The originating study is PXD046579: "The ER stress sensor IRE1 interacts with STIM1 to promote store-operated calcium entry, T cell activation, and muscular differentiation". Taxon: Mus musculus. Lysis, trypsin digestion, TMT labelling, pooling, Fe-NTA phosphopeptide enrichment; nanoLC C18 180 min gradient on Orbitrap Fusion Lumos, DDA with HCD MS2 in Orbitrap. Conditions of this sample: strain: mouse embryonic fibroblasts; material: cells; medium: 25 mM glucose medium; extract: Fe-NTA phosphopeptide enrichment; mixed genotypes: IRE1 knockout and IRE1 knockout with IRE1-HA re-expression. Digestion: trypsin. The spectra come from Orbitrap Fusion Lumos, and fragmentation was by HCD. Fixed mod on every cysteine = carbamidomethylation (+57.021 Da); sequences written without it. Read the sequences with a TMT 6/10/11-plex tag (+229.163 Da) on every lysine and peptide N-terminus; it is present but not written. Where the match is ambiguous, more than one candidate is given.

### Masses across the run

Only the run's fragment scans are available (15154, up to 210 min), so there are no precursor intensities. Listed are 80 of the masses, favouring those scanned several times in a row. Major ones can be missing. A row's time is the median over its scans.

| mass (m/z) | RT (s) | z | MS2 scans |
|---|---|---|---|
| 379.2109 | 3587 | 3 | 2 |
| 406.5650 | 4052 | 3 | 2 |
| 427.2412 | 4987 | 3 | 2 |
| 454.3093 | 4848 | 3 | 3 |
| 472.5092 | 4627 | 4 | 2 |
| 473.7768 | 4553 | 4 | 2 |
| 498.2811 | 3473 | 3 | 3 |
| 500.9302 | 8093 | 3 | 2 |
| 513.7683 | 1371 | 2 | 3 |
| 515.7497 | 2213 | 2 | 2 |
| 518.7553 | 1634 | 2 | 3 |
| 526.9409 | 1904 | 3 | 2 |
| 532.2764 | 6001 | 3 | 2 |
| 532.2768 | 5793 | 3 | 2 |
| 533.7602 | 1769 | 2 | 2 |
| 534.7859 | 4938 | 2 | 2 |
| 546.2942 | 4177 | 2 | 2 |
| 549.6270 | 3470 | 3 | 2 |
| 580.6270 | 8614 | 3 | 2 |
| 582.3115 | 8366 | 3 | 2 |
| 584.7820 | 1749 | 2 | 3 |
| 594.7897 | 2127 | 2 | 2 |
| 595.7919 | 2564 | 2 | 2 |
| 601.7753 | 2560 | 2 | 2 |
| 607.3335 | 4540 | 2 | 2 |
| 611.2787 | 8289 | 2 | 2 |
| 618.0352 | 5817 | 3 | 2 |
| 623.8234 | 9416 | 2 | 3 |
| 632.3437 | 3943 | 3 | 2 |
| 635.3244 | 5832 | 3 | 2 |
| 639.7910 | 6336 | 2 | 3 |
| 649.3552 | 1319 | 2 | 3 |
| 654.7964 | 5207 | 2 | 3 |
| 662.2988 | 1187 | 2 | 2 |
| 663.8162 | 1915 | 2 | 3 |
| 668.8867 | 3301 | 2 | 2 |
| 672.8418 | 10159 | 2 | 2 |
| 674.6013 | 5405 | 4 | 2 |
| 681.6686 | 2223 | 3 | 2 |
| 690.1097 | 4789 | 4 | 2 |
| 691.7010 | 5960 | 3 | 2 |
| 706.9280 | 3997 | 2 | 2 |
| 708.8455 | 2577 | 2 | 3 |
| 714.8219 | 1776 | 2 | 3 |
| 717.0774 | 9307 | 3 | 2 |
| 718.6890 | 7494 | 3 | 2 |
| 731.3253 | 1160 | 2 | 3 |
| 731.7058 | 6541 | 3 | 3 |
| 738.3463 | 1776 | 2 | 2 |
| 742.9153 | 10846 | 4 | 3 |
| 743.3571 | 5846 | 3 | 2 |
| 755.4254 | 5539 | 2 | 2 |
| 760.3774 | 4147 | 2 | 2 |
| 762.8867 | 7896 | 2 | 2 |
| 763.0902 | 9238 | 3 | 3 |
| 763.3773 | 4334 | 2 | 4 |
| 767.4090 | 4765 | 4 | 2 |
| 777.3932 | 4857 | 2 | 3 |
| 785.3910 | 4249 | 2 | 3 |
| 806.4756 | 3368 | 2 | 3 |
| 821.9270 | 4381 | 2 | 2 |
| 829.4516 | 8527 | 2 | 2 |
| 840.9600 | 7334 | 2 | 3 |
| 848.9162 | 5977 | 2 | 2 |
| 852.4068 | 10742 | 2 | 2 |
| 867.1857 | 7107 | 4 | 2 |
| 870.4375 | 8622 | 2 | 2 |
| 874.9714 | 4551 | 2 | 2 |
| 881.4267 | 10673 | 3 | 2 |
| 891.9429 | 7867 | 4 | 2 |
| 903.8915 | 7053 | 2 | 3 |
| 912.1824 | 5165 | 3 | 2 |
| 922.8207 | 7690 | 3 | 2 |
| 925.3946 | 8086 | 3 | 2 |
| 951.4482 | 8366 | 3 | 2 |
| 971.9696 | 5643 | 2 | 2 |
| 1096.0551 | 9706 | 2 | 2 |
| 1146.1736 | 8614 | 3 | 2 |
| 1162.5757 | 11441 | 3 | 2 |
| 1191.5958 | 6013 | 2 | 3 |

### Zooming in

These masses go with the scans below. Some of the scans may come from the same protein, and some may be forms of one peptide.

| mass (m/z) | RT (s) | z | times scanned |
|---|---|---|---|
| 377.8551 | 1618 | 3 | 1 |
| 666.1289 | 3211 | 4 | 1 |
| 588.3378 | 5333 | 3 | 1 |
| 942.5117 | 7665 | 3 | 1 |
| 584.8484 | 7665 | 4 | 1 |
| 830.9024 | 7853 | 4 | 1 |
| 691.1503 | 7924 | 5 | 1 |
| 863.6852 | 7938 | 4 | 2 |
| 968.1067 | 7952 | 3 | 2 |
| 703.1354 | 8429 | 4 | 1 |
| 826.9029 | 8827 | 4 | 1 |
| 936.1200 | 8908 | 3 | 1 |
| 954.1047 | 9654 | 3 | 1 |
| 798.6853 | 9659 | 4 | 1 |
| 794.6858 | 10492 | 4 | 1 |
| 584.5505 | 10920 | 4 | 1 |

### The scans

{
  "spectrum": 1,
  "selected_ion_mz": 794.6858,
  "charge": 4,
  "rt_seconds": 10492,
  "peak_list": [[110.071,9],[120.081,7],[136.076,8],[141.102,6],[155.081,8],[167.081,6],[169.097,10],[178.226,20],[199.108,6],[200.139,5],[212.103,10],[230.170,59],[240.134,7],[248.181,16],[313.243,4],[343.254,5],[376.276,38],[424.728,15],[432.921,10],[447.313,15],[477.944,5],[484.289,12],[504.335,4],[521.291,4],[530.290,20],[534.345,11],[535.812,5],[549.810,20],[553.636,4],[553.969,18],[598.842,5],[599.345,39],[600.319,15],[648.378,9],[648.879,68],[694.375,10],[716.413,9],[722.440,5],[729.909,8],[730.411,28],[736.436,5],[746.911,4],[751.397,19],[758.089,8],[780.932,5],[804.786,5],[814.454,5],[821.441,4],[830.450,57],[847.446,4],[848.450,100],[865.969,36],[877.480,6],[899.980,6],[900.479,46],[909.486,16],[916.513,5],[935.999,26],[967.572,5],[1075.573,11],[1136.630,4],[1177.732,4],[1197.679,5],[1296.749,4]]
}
Potential peptides: {"NKHEMVVYEAASAIVNLPGCSAK": 0.99}
Source protein: Coatomer subunit gamma-1 (Copg1, Q9QZE5)
Explained peaks:
m/z 110.071: immonium H
m/z 136.076: immonium Y
m/z 155.081: int PG
m/z 230.170: intact tag
m/z 376.276: y1
m/z 424.728: y6^2
m/z 432.921: b7^3
m/z 447.313: y2
m/z 484.289: b4^2
m/z 530.290: b9^3
m/z 534.345: y3
m/z 549.810: b5^2
m/z 553.969: b10^3
m/z 599.345: b6^2
m/z 648.879: b7^2
m/z 694.375: y4
m/z 730.411: b8^2
m/z 751.397: y5
m/z 821.441: b10-H2O^2
m/z 830.450: b10^2
m/z 848.450: y6
m/z 865.969: b11^2
m/z 900.479: b12-H2O^2
m/z 909.486: b12^2
m/z 935.999: b13-H2O^2
m/z 967.572: b4
m/z 1075.573: y8
m/z 1197.679: b6
m/z 1296.749: b7

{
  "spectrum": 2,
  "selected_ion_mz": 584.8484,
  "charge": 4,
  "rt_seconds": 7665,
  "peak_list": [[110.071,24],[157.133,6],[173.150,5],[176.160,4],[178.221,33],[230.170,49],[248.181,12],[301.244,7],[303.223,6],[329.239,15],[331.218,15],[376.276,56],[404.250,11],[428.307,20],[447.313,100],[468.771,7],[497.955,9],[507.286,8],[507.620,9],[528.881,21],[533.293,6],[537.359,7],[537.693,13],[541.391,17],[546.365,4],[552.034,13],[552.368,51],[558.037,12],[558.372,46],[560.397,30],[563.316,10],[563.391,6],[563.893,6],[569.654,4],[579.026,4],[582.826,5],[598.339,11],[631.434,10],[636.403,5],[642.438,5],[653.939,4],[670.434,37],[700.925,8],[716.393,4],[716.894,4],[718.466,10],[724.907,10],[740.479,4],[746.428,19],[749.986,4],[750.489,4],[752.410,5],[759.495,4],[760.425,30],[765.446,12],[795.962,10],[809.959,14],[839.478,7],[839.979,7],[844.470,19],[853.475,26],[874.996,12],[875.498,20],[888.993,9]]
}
Potential peptides: {"VVLEHEEVRAGAVSALAK": 0.99}
Source protein: Coatomer subunit gamma-1 (Copg1, Q9QZE5)
Explained peaks:
m/z 110.071: immonium H
m/z 230.170: intact tag
m/z 301.244: a1
m/z 329.239: b1
m/z 376.276: y1
m/z 404.250: b5^2
m/z 428.307: b2
m/z 447.313: y2
m/z 468.771: b6^2
m/z 507.286: b12^3
m/z 507.620: b12^3 isotope
m/z 533.293: b7^2
m/z 541.391: b3
m/z 560.397: y3
m/z 582.826: b8^2
m/z 631.434: y4
m/z 636.403: y11^2
m/z 642.438: a4
m/z 670.434: b4
m/z 700.925: y12^2
m/z 716.393: b11-NH3^2
m/z 716.894: b11-NH3^2 isotope
m/z 718.466: y5
m/z 724.907: b11^2
m/z 760.425: b12^2
m/z 765.446: y13^2
m/z 809.959: b13^2
m/z 844.470: b14-H2O^2
m/z 853.475: b14^2
m/z 888.993: b15^2

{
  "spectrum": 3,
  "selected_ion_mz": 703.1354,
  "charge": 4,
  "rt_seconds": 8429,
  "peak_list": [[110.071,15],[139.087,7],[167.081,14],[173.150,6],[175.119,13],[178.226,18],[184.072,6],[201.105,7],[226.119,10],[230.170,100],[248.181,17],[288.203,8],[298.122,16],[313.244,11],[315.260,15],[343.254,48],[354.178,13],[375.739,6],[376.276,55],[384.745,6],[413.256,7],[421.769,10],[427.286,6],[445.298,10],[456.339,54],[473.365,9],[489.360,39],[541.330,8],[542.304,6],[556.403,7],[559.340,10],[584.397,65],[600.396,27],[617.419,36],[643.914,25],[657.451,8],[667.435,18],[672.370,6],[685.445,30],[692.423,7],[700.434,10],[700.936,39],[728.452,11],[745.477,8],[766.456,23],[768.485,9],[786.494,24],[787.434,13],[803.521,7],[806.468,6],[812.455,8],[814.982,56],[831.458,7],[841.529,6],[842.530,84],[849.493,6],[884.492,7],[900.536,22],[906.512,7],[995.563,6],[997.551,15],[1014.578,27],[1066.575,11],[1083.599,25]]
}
Potential peptides: {"LLQTTNNS(ph)PMNSKPQQIK": 0.99}
Source protein: GTP-binding protein 1 (Gtpbp1, O08582)
Explained peaks:
m/z 226.119: int PQ
m/z 230.170: intact tag
m/z 315.260: a1
m/z 343.254: b1
m/z 354.178: int PQQ
m/z 376.276: y1
m/z 413.256: y5-NH3^2
m/z 421.769: y5^2
m/z 427.286: int SK-H2O
m/z 445.298: int SK
m/z 456.339: b2
m/z 489.360: y2
m/z 541.330: int NSK-H2O
m/z 556.403: a3
m/z 559.340: int NSK
m/z 584.397: b3
m/z 600.396: y6^2
m/z 617.419: y3
m/z 643.914: y7^2
m/z 657.451: a4
m/z 667.435: b4-H2O
m/z 685.445: b4
m/z 692.423: y8-NH3^2
m/z 700.936: y8^2
m/z 728.452: y4-NH3
m/z 745.477: y4
m/z 766.456: y9^2
m/z 768.485: b5-H2O
m/z 786.494: b5
m/z 787.434: int PMNSK
m/z 806.468: y10-NH3^2
m/z 814.982: y10^2
m/z 842.530: y5
m/z 849.493: y11-H3PO4^2
m/z 884.492: int PMNSKP
m/z 900.536: b6
m/z 906.512: y12-H3PO4^2
m/z 997.551: b7-NH3
m/z 1014.578: b7
m/z 1083.599: b8-H3PO4

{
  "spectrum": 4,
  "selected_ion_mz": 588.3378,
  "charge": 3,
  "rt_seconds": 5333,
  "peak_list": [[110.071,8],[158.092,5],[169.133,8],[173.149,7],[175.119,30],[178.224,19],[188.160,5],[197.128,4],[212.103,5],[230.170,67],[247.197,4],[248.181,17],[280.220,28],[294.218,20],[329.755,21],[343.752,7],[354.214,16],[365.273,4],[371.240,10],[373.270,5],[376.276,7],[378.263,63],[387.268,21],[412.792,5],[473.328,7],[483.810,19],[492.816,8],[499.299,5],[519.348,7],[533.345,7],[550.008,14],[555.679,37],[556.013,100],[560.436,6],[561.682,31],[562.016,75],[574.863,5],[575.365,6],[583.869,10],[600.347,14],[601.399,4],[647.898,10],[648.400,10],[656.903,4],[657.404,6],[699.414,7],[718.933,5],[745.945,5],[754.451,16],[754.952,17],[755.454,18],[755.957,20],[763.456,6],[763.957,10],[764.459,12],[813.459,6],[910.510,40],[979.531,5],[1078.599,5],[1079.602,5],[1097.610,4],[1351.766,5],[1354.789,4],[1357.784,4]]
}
Potential peptides: {"KVS(ph)PNVTQPVR": 0.99}
Source protein: Polynucleotide 5'-hydroxyl-kinase NOL9 (Nol9, Q3TZX8)
Explained peaks:
m/z 158.092: y1-NH3
m/z 175.119: y1
m/z 230.170: intact tag
m/z 294.218: b1^2
m/z 343.752: b2^2
m/z 354.214: y3-NH3
m/z 371.240: y3
m/z 378.263: b3-H3PO4^2
m/z 483.810: b5-H3PO4^2
m/z 499.299: y4
m/z 533.345: b6-H3PO4^2
m/z 555.679: parent-H3PO4^3
m/z 583.869: b7-H3PO4^2
m/z 600.347: y5
m/z 647.898: b8-H3PO4^2
m/z 648.400: b8-H3PO4^2 isotope
m/z 699.414: y6
m/z 813.459: y7
m/z 910.510: y8
m/z 979.531: y9-H3PO4
m/z 1078.599: y10-H3PO4
m/z 1079.602: y10-H3PO4 isotope

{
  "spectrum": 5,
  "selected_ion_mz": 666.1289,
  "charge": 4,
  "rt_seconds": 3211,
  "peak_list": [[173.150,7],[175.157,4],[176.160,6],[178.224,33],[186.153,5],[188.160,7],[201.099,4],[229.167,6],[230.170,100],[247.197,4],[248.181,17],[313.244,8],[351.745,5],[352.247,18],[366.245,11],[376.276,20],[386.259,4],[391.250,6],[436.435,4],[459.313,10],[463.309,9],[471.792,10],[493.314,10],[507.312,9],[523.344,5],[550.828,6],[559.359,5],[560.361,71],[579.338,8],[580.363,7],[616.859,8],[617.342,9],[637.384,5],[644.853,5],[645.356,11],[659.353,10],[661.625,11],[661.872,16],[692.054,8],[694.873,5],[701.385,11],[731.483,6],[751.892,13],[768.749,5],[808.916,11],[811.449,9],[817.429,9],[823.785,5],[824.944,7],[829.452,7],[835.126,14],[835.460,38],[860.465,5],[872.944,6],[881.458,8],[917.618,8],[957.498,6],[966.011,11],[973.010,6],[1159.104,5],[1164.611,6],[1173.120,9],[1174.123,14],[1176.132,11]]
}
Potential peptides: {"GSKPNASGCANNQKPSK": 0.99}
Source protein: Zinc finger CCHC domain-containing protein 7 (Zcchc7, B1AX39)
Explained peaks:
m/z 230.170: intact tag
m/z 366.245: b3^2
m/z 376.276: y1
m/z 459.313: y4^2
m/z 463.309: y2
m/z 471.792: b5^2
m/z 507.312: b6^2
m/z 523.344: y5^2
m/z 550.828: b7^2
m/z 560.361: y3
m/z 579.338: b8^2
m/z 580.363: y6^2
m/z 637.384: y7^2
m/z 659.353: b9^2
m/z 661.625: parent-H2O^4
m/z 661.872: parent-NH3^4
m/z 694.873: b10^2
m/z 701.385: b14^3
m/z 731.483: b3
m/z 751.892: b11^2
m/z 808.916: b12^2
m/z 824.944: y11^2
m/z 860.465: y12^2
m/z 872.944: b13^2
m/z 917.618: y4
m/z 957.498: y14-NH3^2
m/z 966.011: y14^2

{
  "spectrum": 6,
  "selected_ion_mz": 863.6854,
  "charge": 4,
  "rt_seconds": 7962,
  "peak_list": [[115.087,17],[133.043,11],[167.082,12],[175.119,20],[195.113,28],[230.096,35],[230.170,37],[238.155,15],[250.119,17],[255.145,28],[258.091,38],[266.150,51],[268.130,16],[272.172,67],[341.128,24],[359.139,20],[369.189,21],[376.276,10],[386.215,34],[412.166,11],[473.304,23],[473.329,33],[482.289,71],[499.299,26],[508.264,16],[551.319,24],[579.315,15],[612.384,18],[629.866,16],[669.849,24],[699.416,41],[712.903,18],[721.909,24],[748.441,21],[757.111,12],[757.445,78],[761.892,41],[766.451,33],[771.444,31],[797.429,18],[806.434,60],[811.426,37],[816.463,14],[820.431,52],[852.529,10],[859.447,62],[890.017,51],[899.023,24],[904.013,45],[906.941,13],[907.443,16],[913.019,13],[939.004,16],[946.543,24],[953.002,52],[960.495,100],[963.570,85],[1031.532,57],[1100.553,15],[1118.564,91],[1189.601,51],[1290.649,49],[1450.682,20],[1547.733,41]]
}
Potential peptides: {"SRPAPRS(ph)PPTPSVPPAPCTASATCSLLNPR": 0.90, "S(ph)RPAPRSPPTPSVPPAPCTASATCSLLNPR": 0.05}
These differ only in where the modification sits.
Source protein: Polynucleotide 5'-hydroxyl-kinase NOL9 (Nol9, Q3TZX8)
Explained peaks for the leading candidate:
m/z 133.043: immonium C(cam)
m/z 175.119: y1
m/z 195.113: int PP
m/z 230.096: int PC-CO
m/z 230.170: intact tag
m/z 255.145: y2-NH3
m/z 258.091: int PC
m/z 266.150: int PAP
m/z 272.172: y2
m/z 341.128: int PCT-H2O
m/z 359.139: int PCT
m/z 369.189: y3-NH3
m/z 386.215: y3
m/z 473.304: b2
m/z 482.289: b7-H3PO4^2
m/z 499.299: y4
m/z 579.315: int PPTPSV
m/z 612.384: y5
m/z 629.866: b10-H3PO4^2
m/z 669.849: b10-H2O^2
m/z 699.416: y6
m/z 721.909: b12-H3PO4^2
m/z 761.892: b12-H2O^2
m/z 771.444: b13-H3PO4^2
m/z 811.426: b13-H2O^2
m/z 820.431: b13^2
m/z 859.447: y7
m/z 904.013: b16-H3PO4^2
m/z 906.941: y17^2
m/z 907.443: y17^2 isotope
m/z 953.002: b16^2
m/z 960.495: y8
m/z 963.570: b7-H3PO4
m/z 1031.532: y9
m/z 1100.553: y10-H2O
m/z 1118.564: y10
m/z 1189.601: y11
m/z 1290.649: y12
m/z 1450.682: y13
m/z 1547.733: y14

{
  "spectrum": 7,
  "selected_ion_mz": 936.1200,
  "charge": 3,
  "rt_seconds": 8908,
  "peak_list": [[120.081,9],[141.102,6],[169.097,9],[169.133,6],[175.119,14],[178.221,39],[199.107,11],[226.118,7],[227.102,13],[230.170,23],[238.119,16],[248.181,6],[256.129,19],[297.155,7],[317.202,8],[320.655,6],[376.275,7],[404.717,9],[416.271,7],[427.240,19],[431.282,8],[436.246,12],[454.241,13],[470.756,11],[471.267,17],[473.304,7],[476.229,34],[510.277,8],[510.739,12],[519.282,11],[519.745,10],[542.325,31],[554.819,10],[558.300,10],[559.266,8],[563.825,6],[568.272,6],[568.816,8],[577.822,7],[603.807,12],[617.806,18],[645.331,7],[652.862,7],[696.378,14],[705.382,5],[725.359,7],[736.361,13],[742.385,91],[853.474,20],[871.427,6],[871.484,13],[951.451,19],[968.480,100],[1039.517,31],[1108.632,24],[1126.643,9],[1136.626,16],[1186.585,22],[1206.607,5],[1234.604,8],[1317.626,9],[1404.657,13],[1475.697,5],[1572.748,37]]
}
Potential peptides: {"SRS(ph)PVDSPVPASMFAPEPSSPGAAR": 0.98}
Source protein: GTP-binding protein 1 (Gtpbp1, O08582)
Explained peaks:
m/z 120.081: immonium F
m/z 141.102: int PA-CO
m/z 169.097: int PA
m/z 175.119: y1
m/z 199.107: int PE-CO
m/z 226.118: int PGA
m/z 227.102: int PE
m/z 230.170: intact tag
m/z 238.119: int PAS-H2O
m/z 256.129: int PAS
m/z 297.155: int PGAA
m/z 317.202: b1
m/z 320.655: b3^2
m/z 427.240: b6-H3PO4^2
m/z 454.241: y5-NH3
m/z 470.756: b7-H3PO4^2
m/z 471.267: y5
m/z 473.304: b2
m/z 476.229: b6^2
m/z 510.739: b7-H2O^2
m/z 519.282: b8-H3PO4^2
m/z 519.745: b7^2
m/z 542.325: b3-H3PO4
m/z 558.300: y6
m/z 559.266: b8-H2O^2
m/z 568.272: b8^2
m/z 568.816: b9-H3PO4^2
m/z 617.806: b9^2
m/z 645.331: y7
m/z 652.862: b11-H3PO4^2
m/z 696.378: b12-H3PO4^2
m/z 725.359: y8-NH3
m/z 736.361: b12-H2O^2
m/z 742.385: y8
m/z 853.474: b6-H3PO4
m/z 871.427: y9
m/z 951.451: b6
m/z 968.480: y10
m/z 1039.517: y11
m/z 1136.626: b9-H3PO4
m/z 1186.585: y12
m/z 1206.607: a9
m/z 1234.604: b9
m/z 1317.626: y13
m/z 1404.657: y14
m/z 1475.697: y15
m/z 1572.748: y16

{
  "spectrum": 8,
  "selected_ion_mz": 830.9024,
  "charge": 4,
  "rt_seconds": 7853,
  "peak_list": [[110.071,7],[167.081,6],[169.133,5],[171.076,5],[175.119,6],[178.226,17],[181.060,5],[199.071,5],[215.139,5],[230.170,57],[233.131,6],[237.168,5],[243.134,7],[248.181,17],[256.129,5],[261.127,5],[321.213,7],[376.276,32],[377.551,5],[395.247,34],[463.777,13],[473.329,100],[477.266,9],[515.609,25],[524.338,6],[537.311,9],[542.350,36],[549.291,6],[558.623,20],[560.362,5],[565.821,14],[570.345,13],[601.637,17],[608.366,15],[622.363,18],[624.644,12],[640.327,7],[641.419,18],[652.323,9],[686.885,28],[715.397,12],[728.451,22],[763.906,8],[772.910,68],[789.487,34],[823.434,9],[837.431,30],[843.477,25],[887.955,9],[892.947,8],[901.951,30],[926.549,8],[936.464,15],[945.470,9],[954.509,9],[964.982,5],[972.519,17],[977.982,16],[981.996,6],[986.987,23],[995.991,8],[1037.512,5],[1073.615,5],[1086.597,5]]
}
Potential peptides: {"SKDHFGLEGDEESTM(ox)LEDSVS(ph)PK": 0.99}
Source protein: Talin-1 (Tln1, P26039)
Explained peaks:
m/z 110.071: immonium H
m/z 215.139: int LE-CO
m/z 230.170: intact tag
m/z 233.131: int M(ox)L-CO
m/z 237.168: y2^2
m/z 243.134: int LE
m/z 261.127: int M(ox)L
m/z 321.213: y4-H3PO4^2
m/z 376.276: y1
m/z 377.551: b6^3
m/z 395.247: b3^2
m/z 463.777: b4^2
m/z 473.329: y2
m/z 477.266: b9^3
m/z 515.609: b10^3
m/z 537.311: b5^2
m/z 542.350: y3-H3PO4
m/z 558.623: b11^3
m/z 565.821: b6^2
m/z 601.637: b12^3
m/z 622.363: b7^2
m/z 640.327: y3
m/z 641.419: y4-H3PO4
m/z 686.885: b8^2
m/z 715.397: b9^2
m/z 728.451: y5-H3PO4
m/z 763.906: b10-H2O^2
m/z 772.910: b10^2
m/z 789.487: b3
m/z 837.431: b11^2
m/z 843.477: y6-H3PO4
m/z 892.947: b12-H2O^2
m/z 901.951: b12^2
m/z 926.549: b4
m/z 936.464: b13-H2O^2
m/z 945.470: b13^2
m/z 972.519: y7-H3PO4
m/z 986.987: b14-H2O^2
m/z 995.991: b14^2
m/z 1073.615: b5

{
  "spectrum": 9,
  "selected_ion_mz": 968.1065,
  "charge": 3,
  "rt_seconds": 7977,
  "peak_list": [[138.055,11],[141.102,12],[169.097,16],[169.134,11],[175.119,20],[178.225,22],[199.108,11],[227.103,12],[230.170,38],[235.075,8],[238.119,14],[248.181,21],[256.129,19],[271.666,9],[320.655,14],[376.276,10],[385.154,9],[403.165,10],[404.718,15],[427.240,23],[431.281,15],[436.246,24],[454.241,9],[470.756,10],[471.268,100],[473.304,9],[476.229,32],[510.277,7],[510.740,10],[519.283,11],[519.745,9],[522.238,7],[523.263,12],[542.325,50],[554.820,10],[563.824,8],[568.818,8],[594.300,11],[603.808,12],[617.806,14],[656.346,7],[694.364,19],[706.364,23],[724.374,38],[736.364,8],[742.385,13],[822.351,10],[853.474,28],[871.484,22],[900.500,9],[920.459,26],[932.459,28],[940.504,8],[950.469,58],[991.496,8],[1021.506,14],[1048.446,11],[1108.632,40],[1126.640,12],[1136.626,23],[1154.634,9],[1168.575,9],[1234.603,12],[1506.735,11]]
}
Against scan 7, the neutral mass is about 95.96 Da heavier. Recurring here: scan 7's b2, b3^2, b6^2, b7^2, b9, b9^2, y1 and y5.
Potential peptides: {"SRS(ph)PVDSPVPASM(ox)FAPEPSS(ph)PGAAR": 0.85, "SRS(ph)PVDSPVPASM(ox)FAPEPS(ph)SPGAAR": 0.10}
These differ only in where the modification sits.
Source protein: GTP-binding protein 1 (Gtpbp1, O08582)
Explained peaks for the leading candidate:
m/z 141.102: int PA-CO
m/z 169.097: int PA
m/z 175.119: y1
m/z 199.108: int PE-CO
m/z 227.103: int PE
m/z 230.170: intact tag
m/z 235.075: int SM(ox)
m/z 238.119: int PAS-H2O
m/z 256.129: int PAS
m/z 271.666: b3-H3PO4^2
m/z 320.655: b3^2
m/z 403.165: y8-NH3^2
m/z 427.240: b6-H3PO4^2
m/z 454.241: y5-NH3
m/z 470.756: b7-H3PO4^2
m/z 471.268: y5
m/z 473.304: b2
m/z 476.229: b6^2
m/z 510.740: b7-H2O^2
m/z 519.283: b8-H3PO4^2
m/z 519.745: b7^2
m/z 542.325: b3-H3PO4
m/z 568.818: b9-H3PO4^2
m/z 617.806: b9^2
m/z 724.374: y8-H3PO4
m/z 736.364: b12-H2O^2
m/z 822.351: y8
m/z 853.474: b6-H3PO4
m/z 940.504: b7-H3PO4
m/z 950.469: y10-H3PO4
m/z 1021.506: y11-H3PO4
m/z 1048.446: y10
m/z 1136.626: b9-H3PO4
m/z 1168.575: y12-H3PO4
m/z 1234.603: b9

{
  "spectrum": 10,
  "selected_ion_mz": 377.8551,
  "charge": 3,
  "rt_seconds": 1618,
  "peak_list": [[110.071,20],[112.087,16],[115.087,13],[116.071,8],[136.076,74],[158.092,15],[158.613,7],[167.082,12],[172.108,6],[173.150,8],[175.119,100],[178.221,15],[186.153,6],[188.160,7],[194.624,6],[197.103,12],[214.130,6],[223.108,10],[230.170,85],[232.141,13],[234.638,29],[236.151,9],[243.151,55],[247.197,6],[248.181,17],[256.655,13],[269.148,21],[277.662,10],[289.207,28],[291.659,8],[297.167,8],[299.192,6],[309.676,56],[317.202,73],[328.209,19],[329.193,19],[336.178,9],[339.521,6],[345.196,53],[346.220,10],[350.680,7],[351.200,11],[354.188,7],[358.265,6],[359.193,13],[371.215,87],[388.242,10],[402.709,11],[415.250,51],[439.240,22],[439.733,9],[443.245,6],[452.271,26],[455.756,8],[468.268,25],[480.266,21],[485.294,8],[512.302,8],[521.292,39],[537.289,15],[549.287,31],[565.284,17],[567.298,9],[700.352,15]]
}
Potential peptides: {"SYS(ph)PGRR": 0.98}
Source protein: Calcium homeostasis endoplasmic reticulum protein (Cherp, Q8CGZ0)
Explained peaks:
m/z 112.087: immonium R-NH3
m/z 136.076: immonium Y
m/z 158.092: y1-NH3
m/z 175.119: y1
m/z 194.624: y3^2
m/z 214.130: int GR
m/z 230.170: intact tag
m/z 234.638: y4-NH3^2
m/z 243.151: y4^2
m/z 277.662: y5-H3PO4^2
m/z 289.207: a1
m/z 317.202: b1
m/z 345.196: parent-H3PO4^3
m/z 359.193: y6-H3PO4^2
m/z 371.215: y3-NH3
m/z 388.242: y3
m/z 452.271: a2
m/z 468.268: y4-NH3
m/z 480.266: b2
m/z 485.294: y4
m/z 549.287: b3-H3PO4

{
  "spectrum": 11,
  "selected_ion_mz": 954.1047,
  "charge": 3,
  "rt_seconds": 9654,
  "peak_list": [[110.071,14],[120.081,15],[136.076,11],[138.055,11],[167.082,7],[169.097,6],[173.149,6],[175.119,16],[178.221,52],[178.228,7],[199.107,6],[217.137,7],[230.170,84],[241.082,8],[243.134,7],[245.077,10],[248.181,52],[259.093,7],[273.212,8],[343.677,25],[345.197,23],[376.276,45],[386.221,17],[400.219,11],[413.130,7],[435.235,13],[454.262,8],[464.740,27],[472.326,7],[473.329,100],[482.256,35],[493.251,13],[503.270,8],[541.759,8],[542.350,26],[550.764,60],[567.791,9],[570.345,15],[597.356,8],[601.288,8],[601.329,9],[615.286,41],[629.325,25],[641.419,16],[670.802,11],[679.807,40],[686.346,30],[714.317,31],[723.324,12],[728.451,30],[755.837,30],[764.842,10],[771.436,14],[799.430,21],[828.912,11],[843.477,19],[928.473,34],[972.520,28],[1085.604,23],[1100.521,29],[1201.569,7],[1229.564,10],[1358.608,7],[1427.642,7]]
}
Potential peptides: {"DHFGLEGDEESTMLEDSVS(ph)PK": 0.99}
Source protein: Talin-1 (Tln1, P26039)
Explained peaks:
m/z 110.071: immonium H
m/z 120.081: immonium F
m/z 230.170: intact tag
m/z 241.082: int EE-H2O
m/z 243.134: int LE
m/z 245.077: int DE
m/z 259.093: int EE
m/z 343.677: b4^2
m/z 345.197: b1
m/z 376.276: y1
m/z 400.219: b5^2
m/z 454.262: a2
m/z 464.740: b6^2
m/z 473.329: y2
m/z 482.256: b2
m/z 493.251: b7^2
m/z 541.759: b8-H2O^2
m/z 542.350: y3-H3PO4
m/z 550.764: b8^2
m/z 601.329: a3
m/z 615.286: b9^2
m/z 629.325: b3
m/z 641.419: y4-H3PO4
m/z 670.802: b10-H2O^2
m/z 679.807: b10^2
m/z 686.346: b4
m/z 714.317: b11-H2O^2
m/z 723.324: b11^2
m/z 728.451: y5-H3PO4
m/z 764.842: b12-H2O^2
m/z 771.436: a5
m/z 799.430: b5
m/z 843.477: y6-H3PO4
m/z 928.473: b6
m/z 972.520: y7-H3PO4
m/z 1085.604: y8-H3PO4
m/z 1100.521: b8
m/z 1201.569: a9
m/z 1229.564: b9
m/z 1358.608: b10

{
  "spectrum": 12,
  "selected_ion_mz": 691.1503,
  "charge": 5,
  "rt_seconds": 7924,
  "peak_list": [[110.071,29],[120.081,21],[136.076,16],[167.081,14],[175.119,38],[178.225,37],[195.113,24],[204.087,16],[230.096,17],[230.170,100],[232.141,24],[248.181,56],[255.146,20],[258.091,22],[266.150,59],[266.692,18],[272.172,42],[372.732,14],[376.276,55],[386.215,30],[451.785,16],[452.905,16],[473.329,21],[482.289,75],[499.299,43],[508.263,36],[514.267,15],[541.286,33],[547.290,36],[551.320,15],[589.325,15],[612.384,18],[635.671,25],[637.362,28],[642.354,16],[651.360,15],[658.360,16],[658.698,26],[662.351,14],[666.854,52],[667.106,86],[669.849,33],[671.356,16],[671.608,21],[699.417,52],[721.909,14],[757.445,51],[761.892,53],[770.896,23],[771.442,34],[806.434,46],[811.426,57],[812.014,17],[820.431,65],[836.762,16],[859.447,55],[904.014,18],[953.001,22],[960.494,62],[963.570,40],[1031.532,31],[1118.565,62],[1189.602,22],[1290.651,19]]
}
The same neutral mass as scan 6, in a different charge state. The peaks in common include that scan's y5, y6, y7, y8, y9, y10, y11 and y12.
Potential peptides: {"SRPAPRS(ph)PPTPSVPPAPCTASATCSLLNPR": 0.60, "S(ph)RPAPRSPPTPSVPPAPCTASATCSLLNPR": 0.35}
These differ only in where the modification sits.
Source protein: Polynucleotide 5'-hydroxyl-kinase NOL9 (Nol9, Q3TZX8)
Explained peaks for the leading candidate:
m/z 175.119: y1
m/z 195.113: int PP
m/z 230.096: int PC-CO
m/z 230.170: intact tag
m/z 255.146: y2-NH3
m/z 258.091: int PC
m/z 266.150: int PAP
m/z 272.172: y2
m/z 386.215: y3
m/z 452.905: b10^3
m/z 482.289: b7-H3PO4^2
m/z 499.299: y4
m/z 514.267: b12^3
m/z 547.290: b13^3
m/z 612.384: y5
m/z 635.671: b16^3
m/z 669.849: b10-H2O^2
m/z 699.417: y6
m/z 721.909: b12-H3PO4^2
m/z 761.892: b12-H2O^2
m/z 770.896: b12^2
m/z 771.442: b13-H3PO4^2
m/z 811.426: b13-H2O^2
m/z 820.431: b13^2
m/z 859.447: y7
m/z 904.014: b16-H3PO4^2
m/z 953.001: b16^2
m/z 960.494: y8
m/z 963.570: b7-H3PO4
m/z 1031.532: y9
m/z 1118.565: y10
m/z 1189.602: y11
m/z 1290.651: y12

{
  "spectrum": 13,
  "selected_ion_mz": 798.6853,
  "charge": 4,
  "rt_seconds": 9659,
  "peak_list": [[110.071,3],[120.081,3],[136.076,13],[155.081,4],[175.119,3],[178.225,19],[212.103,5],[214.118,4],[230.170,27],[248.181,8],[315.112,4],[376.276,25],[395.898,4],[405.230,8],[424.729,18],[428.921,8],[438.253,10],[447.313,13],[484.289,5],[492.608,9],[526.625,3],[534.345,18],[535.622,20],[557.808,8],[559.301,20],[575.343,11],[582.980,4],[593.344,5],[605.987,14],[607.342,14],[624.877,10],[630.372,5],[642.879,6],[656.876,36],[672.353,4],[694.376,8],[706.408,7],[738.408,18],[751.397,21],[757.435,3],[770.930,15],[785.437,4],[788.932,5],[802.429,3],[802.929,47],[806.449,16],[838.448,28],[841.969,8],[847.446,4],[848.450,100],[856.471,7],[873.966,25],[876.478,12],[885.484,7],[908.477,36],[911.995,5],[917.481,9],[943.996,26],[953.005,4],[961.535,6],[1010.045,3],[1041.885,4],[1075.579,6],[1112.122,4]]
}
Compared with scan 1, the neutral mass is about 16.00 Da heavier. Recurring here: scan 1's y1, y2, y3, y4, y5, y6, y6^2 and y8. Shifted by that mass, divided by the ion's charge: that scan's b5^2 to 557.808, b6^2 to 607.342, b7^2 to 656.876, b7^3 to 438.253, b8^2 to 738.408.
Potential peptides: {"NKHEM(ox)VVYEAASAIVNLPGCSAK": 0.99}
Source protein: Coatomer subunit gamma-1 (Copg1, Q9QZE5)
Explained peaks:
m/z 110.071: immonium H
m/z 136.076: immonium Y
m/z 155.081: int PG
m/z 214.118: int VN
m/z 230.170: intact tag
m/z 315.112: int PGC
m/z 376.276: y1
m/z 405.230: b6^3
m/z 424.729: y6^2
m/z 438.253: b7^3
m/z 447.313: y2
m/z 484.289: b4^2
m/z 492.608: b8^3
m/z 534.345: y3
m/z 535.622: b9^3
m/z 557.808: b5^2
m/z 559.301: b10^3
m/z 582.980: b11^3
m/z 607.342: b6^2
m/z 656.876: b7^2
m/z 694.376: y4
m/z 738.408: b8^2
m/z 751.397: y5
m/z 785.437: y14-H2O^2
m/z 802.929: b9^2
m/z 838.448: b10^2
m/z 848.450: y6
m/z 873.966: b11^2
m/z 908.477: b12-H2O^2
m/z 917.481: b12^2
m/z 943.996: b13-H2O^2
m/z 953.005: b13^2
m/z 961.535: y7
m/z 1075.579: y8

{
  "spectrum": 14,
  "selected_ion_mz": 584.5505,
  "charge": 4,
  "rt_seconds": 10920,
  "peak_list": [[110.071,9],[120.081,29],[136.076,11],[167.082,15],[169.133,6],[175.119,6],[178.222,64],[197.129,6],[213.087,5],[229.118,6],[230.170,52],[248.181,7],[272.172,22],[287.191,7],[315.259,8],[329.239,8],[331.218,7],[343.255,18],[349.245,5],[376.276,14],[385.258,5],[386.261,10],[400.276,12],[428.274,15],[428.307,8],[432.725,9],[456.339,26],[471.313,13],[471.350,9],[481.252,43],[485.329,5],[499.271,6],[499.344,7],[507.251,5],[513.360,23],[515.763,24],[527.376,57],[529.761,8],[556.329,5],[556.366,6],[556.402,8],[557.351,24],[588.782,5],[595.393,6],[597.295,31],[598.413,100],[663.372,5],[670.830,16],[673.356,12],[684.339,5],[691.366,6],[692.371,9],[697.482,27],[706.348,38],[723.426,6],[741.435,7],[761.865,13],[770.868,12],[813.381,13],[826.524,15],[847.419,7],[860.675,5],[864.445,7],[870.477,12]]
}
Potential peptides: {"LLAAVEAFYS(ph)PPSHDRPR": 0.99}
Source protein: Calcium homeostasis endoplasmic reticulum protein (Cherp, Q8CGZ0)
Explained peaks:
m/z 110.071: immonium H
m/z 120.081: immonium F
m/z 136.076: immonium Y
m/z 175.119: y1
m/z 229.118: int VE
m/z 230.170: intact tag
m/z 272.172: y2
m/z 315.259: a1
m/z 343.255: b1
m/z 428.274: y3
m/z 432.725: y7^2
m/z 456.339: b2
m/z 481.252: y8^2
m/z 515.763: y9-H3PO4^2
m/z 527.376: b3
m/z 597.295: y10-H3PO4^2
m/z 598.413: b4
m/z 670.830: y11-H3PO4^2
m/z 697.482: b5
m/z 706.348: y12-H3PO4^2
m/z 770.868: y13-H3PO4^2
m/z 826.524: b6
m/z 847.419: y7-NH3
m/z 864.445: y7

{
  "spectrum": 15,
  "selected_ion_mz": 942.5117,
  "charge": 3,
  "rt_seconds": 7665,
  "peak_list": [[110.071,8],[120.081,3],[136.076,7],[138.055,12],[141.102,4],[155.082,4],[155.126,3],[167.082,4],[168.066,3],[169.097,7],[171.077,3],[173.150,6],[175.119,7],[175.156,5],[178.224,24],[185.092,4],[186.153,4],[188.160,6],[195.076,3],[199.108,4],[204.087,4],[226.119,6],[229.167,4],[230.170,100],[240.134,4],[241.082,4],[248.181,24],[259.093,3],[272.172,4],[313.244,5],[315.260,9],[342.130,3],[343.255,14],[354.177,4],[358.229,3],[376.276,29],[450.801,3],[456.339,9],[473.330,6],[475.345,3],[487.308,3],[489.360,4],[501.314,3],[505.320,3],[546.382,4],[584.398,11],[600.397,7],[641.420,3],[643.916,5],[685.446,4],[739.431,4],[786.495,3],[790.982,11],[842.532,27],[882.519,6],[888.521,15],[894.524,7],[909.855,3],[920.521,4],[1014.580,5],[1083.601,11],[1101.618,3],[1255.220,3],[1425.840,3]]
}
Compared with scan 3, this peptide measures about 16.00 Da heavier. Shared peaks include scan 3's b4, b5, b7, y1, y2, y5, y6^2 and y7^2.
Potential peptides: {"LLQTTNNS(ph)PM(ox)NSKPQQIK": 0.75, "LLQTTNNSPM(ox)NS(ph)KPQQIK": 0.25}
These differ only in where the modification sits.
Source protein: GTP-binding protein 1 (Gtpbp1, O08582)
Explained peaks for the leading candidate:
m/z 230.170: intact tag
m/z 315.260: a1
m/z 343.255: b1
m/z 354.177: int PQQ
m/z 376.276: y1
m/z 456.339: b2
m/z 489.360: y2
m/z 584.398: b3
m/z 600.397: y6^2
m/z 643.916: y7^2
m/z 685.446: b4
m/z 786.495: b5
m/z 842.532: y5
m/z 882.519: b6-H2O
m/z 909.855: parent-H3PO4^3
m/z 1014.580: b7
m/z 1083.601: b8-H3PO4

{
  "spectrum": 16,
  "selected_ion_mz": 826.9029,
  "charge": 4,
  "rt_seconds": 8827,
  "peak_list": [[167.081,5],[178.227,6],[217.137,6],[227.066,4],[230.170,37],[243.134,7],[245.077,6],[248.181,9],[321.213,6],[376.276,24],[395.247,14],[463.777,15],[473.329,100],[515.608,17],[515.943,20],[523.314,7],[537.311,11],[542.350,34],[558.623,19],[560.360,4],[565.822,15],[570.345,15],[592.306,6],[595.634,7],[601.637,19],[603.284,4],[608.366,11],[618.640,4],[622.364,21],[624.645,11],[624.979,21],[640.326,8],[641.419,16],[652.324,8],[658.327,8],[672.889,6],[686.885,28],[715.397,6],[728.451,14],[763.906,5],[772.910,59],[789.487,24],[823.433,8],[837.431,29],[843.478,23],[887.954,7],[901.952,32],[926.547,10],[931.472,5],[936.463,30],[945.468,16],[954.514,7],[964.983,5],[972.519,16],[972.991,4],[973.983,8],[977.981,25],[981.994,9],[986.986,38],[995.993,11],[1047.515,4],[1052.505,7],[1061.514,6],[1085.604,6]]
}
Against scan 8, this peptide measures about 16.00 Da lighter. Recurring here: scan 8's b11^3, b12^2, b12^3, b13^2, b14^2, y1, y2 and y3.
Potential peptides: {"SKDHFGLEGDEESTMLEDSVS(ph)PK": 0.99}
Source protein: Talin-1 (Tln1, P26039)
Explained peaks:
m/z 227.066: int DE-H2O
m/z 230.170: intact tag
m/z 243.134: int LE
m/z 245.077: int DE
m/z 321.213: y4-H3PO4^2
m/z 376.276: y1
m/z 395.247: b3^2
m/z 463.777: b4^2
m/z 473.329: y2
m/z 515.608: b10^3
m/z 515.943: b10^3 isotope
m/z 537.311: b5^2
m/z 542.350: y3-H3PO4
m/z 558.623: b11^3
m/z 565.822: b6^2
m/z 601.637: b12^3
m/z 622.364: b7^2
m/z 640.326: y3
m/z 641.419: y4-H3PO4
m/z 686.885: b8^2
m/z 715.397: b9^2
m/z 728.451: y5-H3PO4
m/z 763.906: b10-H2O^2
m/z 772.910: b10^2
m/z 789.487: b3
m/z 837.431: b11^2
m/z 843.478: y6-H3PO4
m/z 901.952: b12^2
m/z 926.547: b4
m/z 936.463: b13-H2O^2
m/z 945.468: b13^2
m/z 972.519: y7-H3PO4
m/z 986.986: b14-H2O^2
m/z 995.993: b14^2
m/z 1061.514: b15^2
m/z 1085.604: y8-H3PO4

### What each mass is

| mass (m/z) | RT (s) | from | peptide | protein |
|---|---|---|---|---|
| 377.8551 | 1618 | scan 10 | SYS(ph)PGRR | Cherp |
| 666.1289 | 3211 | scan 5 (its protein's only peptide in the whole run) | GSKPNASGCANNQKPSK | Zcchc7 (rests on one peptide) |
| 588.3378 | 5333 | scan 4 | KVS(ph)PNVTQPVR | Nol9 |
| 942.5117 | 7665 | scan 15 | LLQTTNNS(ph)PM(ox)NSKPQQIK (site uncertain) | Gtpbp1 |
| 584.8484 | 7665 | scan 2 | VVLEHEEVRAGAVSALAK | Copg1 |
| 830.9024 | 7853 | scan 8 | SKDHFGLEGDEESTM(ox)LEDSVS(ph)PK | Tln1 |
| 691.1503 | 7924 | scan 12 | SRPAPRS(ph)PPTPSVPPAPCTASATCSLLNPR (site uncertain) | Nol9 |
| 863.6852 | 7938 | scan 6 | SRPAPRS(ph)PPTPSVPPAPCTASATCSLLNPR (site uncertain) | Nol9 |
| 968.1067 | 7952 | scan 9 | SRS(ph)PVDSPVPASM(ox)FAPEPSS(ph)PGAAR (site uncertain) | Gtpbp1 |
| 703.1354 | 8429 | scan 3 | LLQTTNNS(ph)PMNSKPQQIK | Gtpbp1 |
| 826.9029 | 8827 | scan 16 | SKDHFGLEGDEESTMLEDSVS(ph)PK | Tln1 |
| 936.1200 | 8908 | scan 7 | SRS(ph)PVDSPVPASMFAPEPSSPGAAR | Gtpbp1 |
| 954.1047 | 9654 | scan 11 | DHFGLEGDEESTMLEDSVS(ph)PK | Tln1 |
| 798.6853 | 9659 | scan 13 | NKHEM(ox)VVYEAASAIVNLPGCSAK | Copg1 |
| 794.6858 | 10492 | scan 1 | NKHEMVVYEAASAIVNLPGCSAK | Copg1 |
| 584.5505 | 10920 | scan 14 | LLAAVEAFYS(ph)PPSHDRPR | Cherp |

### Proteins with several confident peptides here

- Scans 1, 2 and 13: 2 peptides of Coatomer subunit gamma-1 (Copg1, Q9QZE5). These scans cover residues 261-283 and 480-497 of its 874 residues.
- Scans 3, 7, 9 and 15: 2 peptides of GTP-binding protein 1 (Gtpbp1, O08582). These scans cover residues 6-30 and 573-590 of its 668 residues.
- Scans 4, 6 and 12: 2 peptides of Polynucleotide 5'-hydroxyl-kinase NOL9 (Nol9, Q3TZX8). These scans cover residues 82-111 and 126-136 of its 714 residues.
- Scans 8, 11 and 16: 2 peptides of Talin-1 (Tln1, P26039). These scans cover residues 405-427 of its 2541 residues.
- Scans 10 and 14: 2 peptides of Calcium homeostasis endoplasmic reticulum protein (Cherp, Q8CGZ0). These scans cover residues 695-712 and 813-819 of its 936 residues.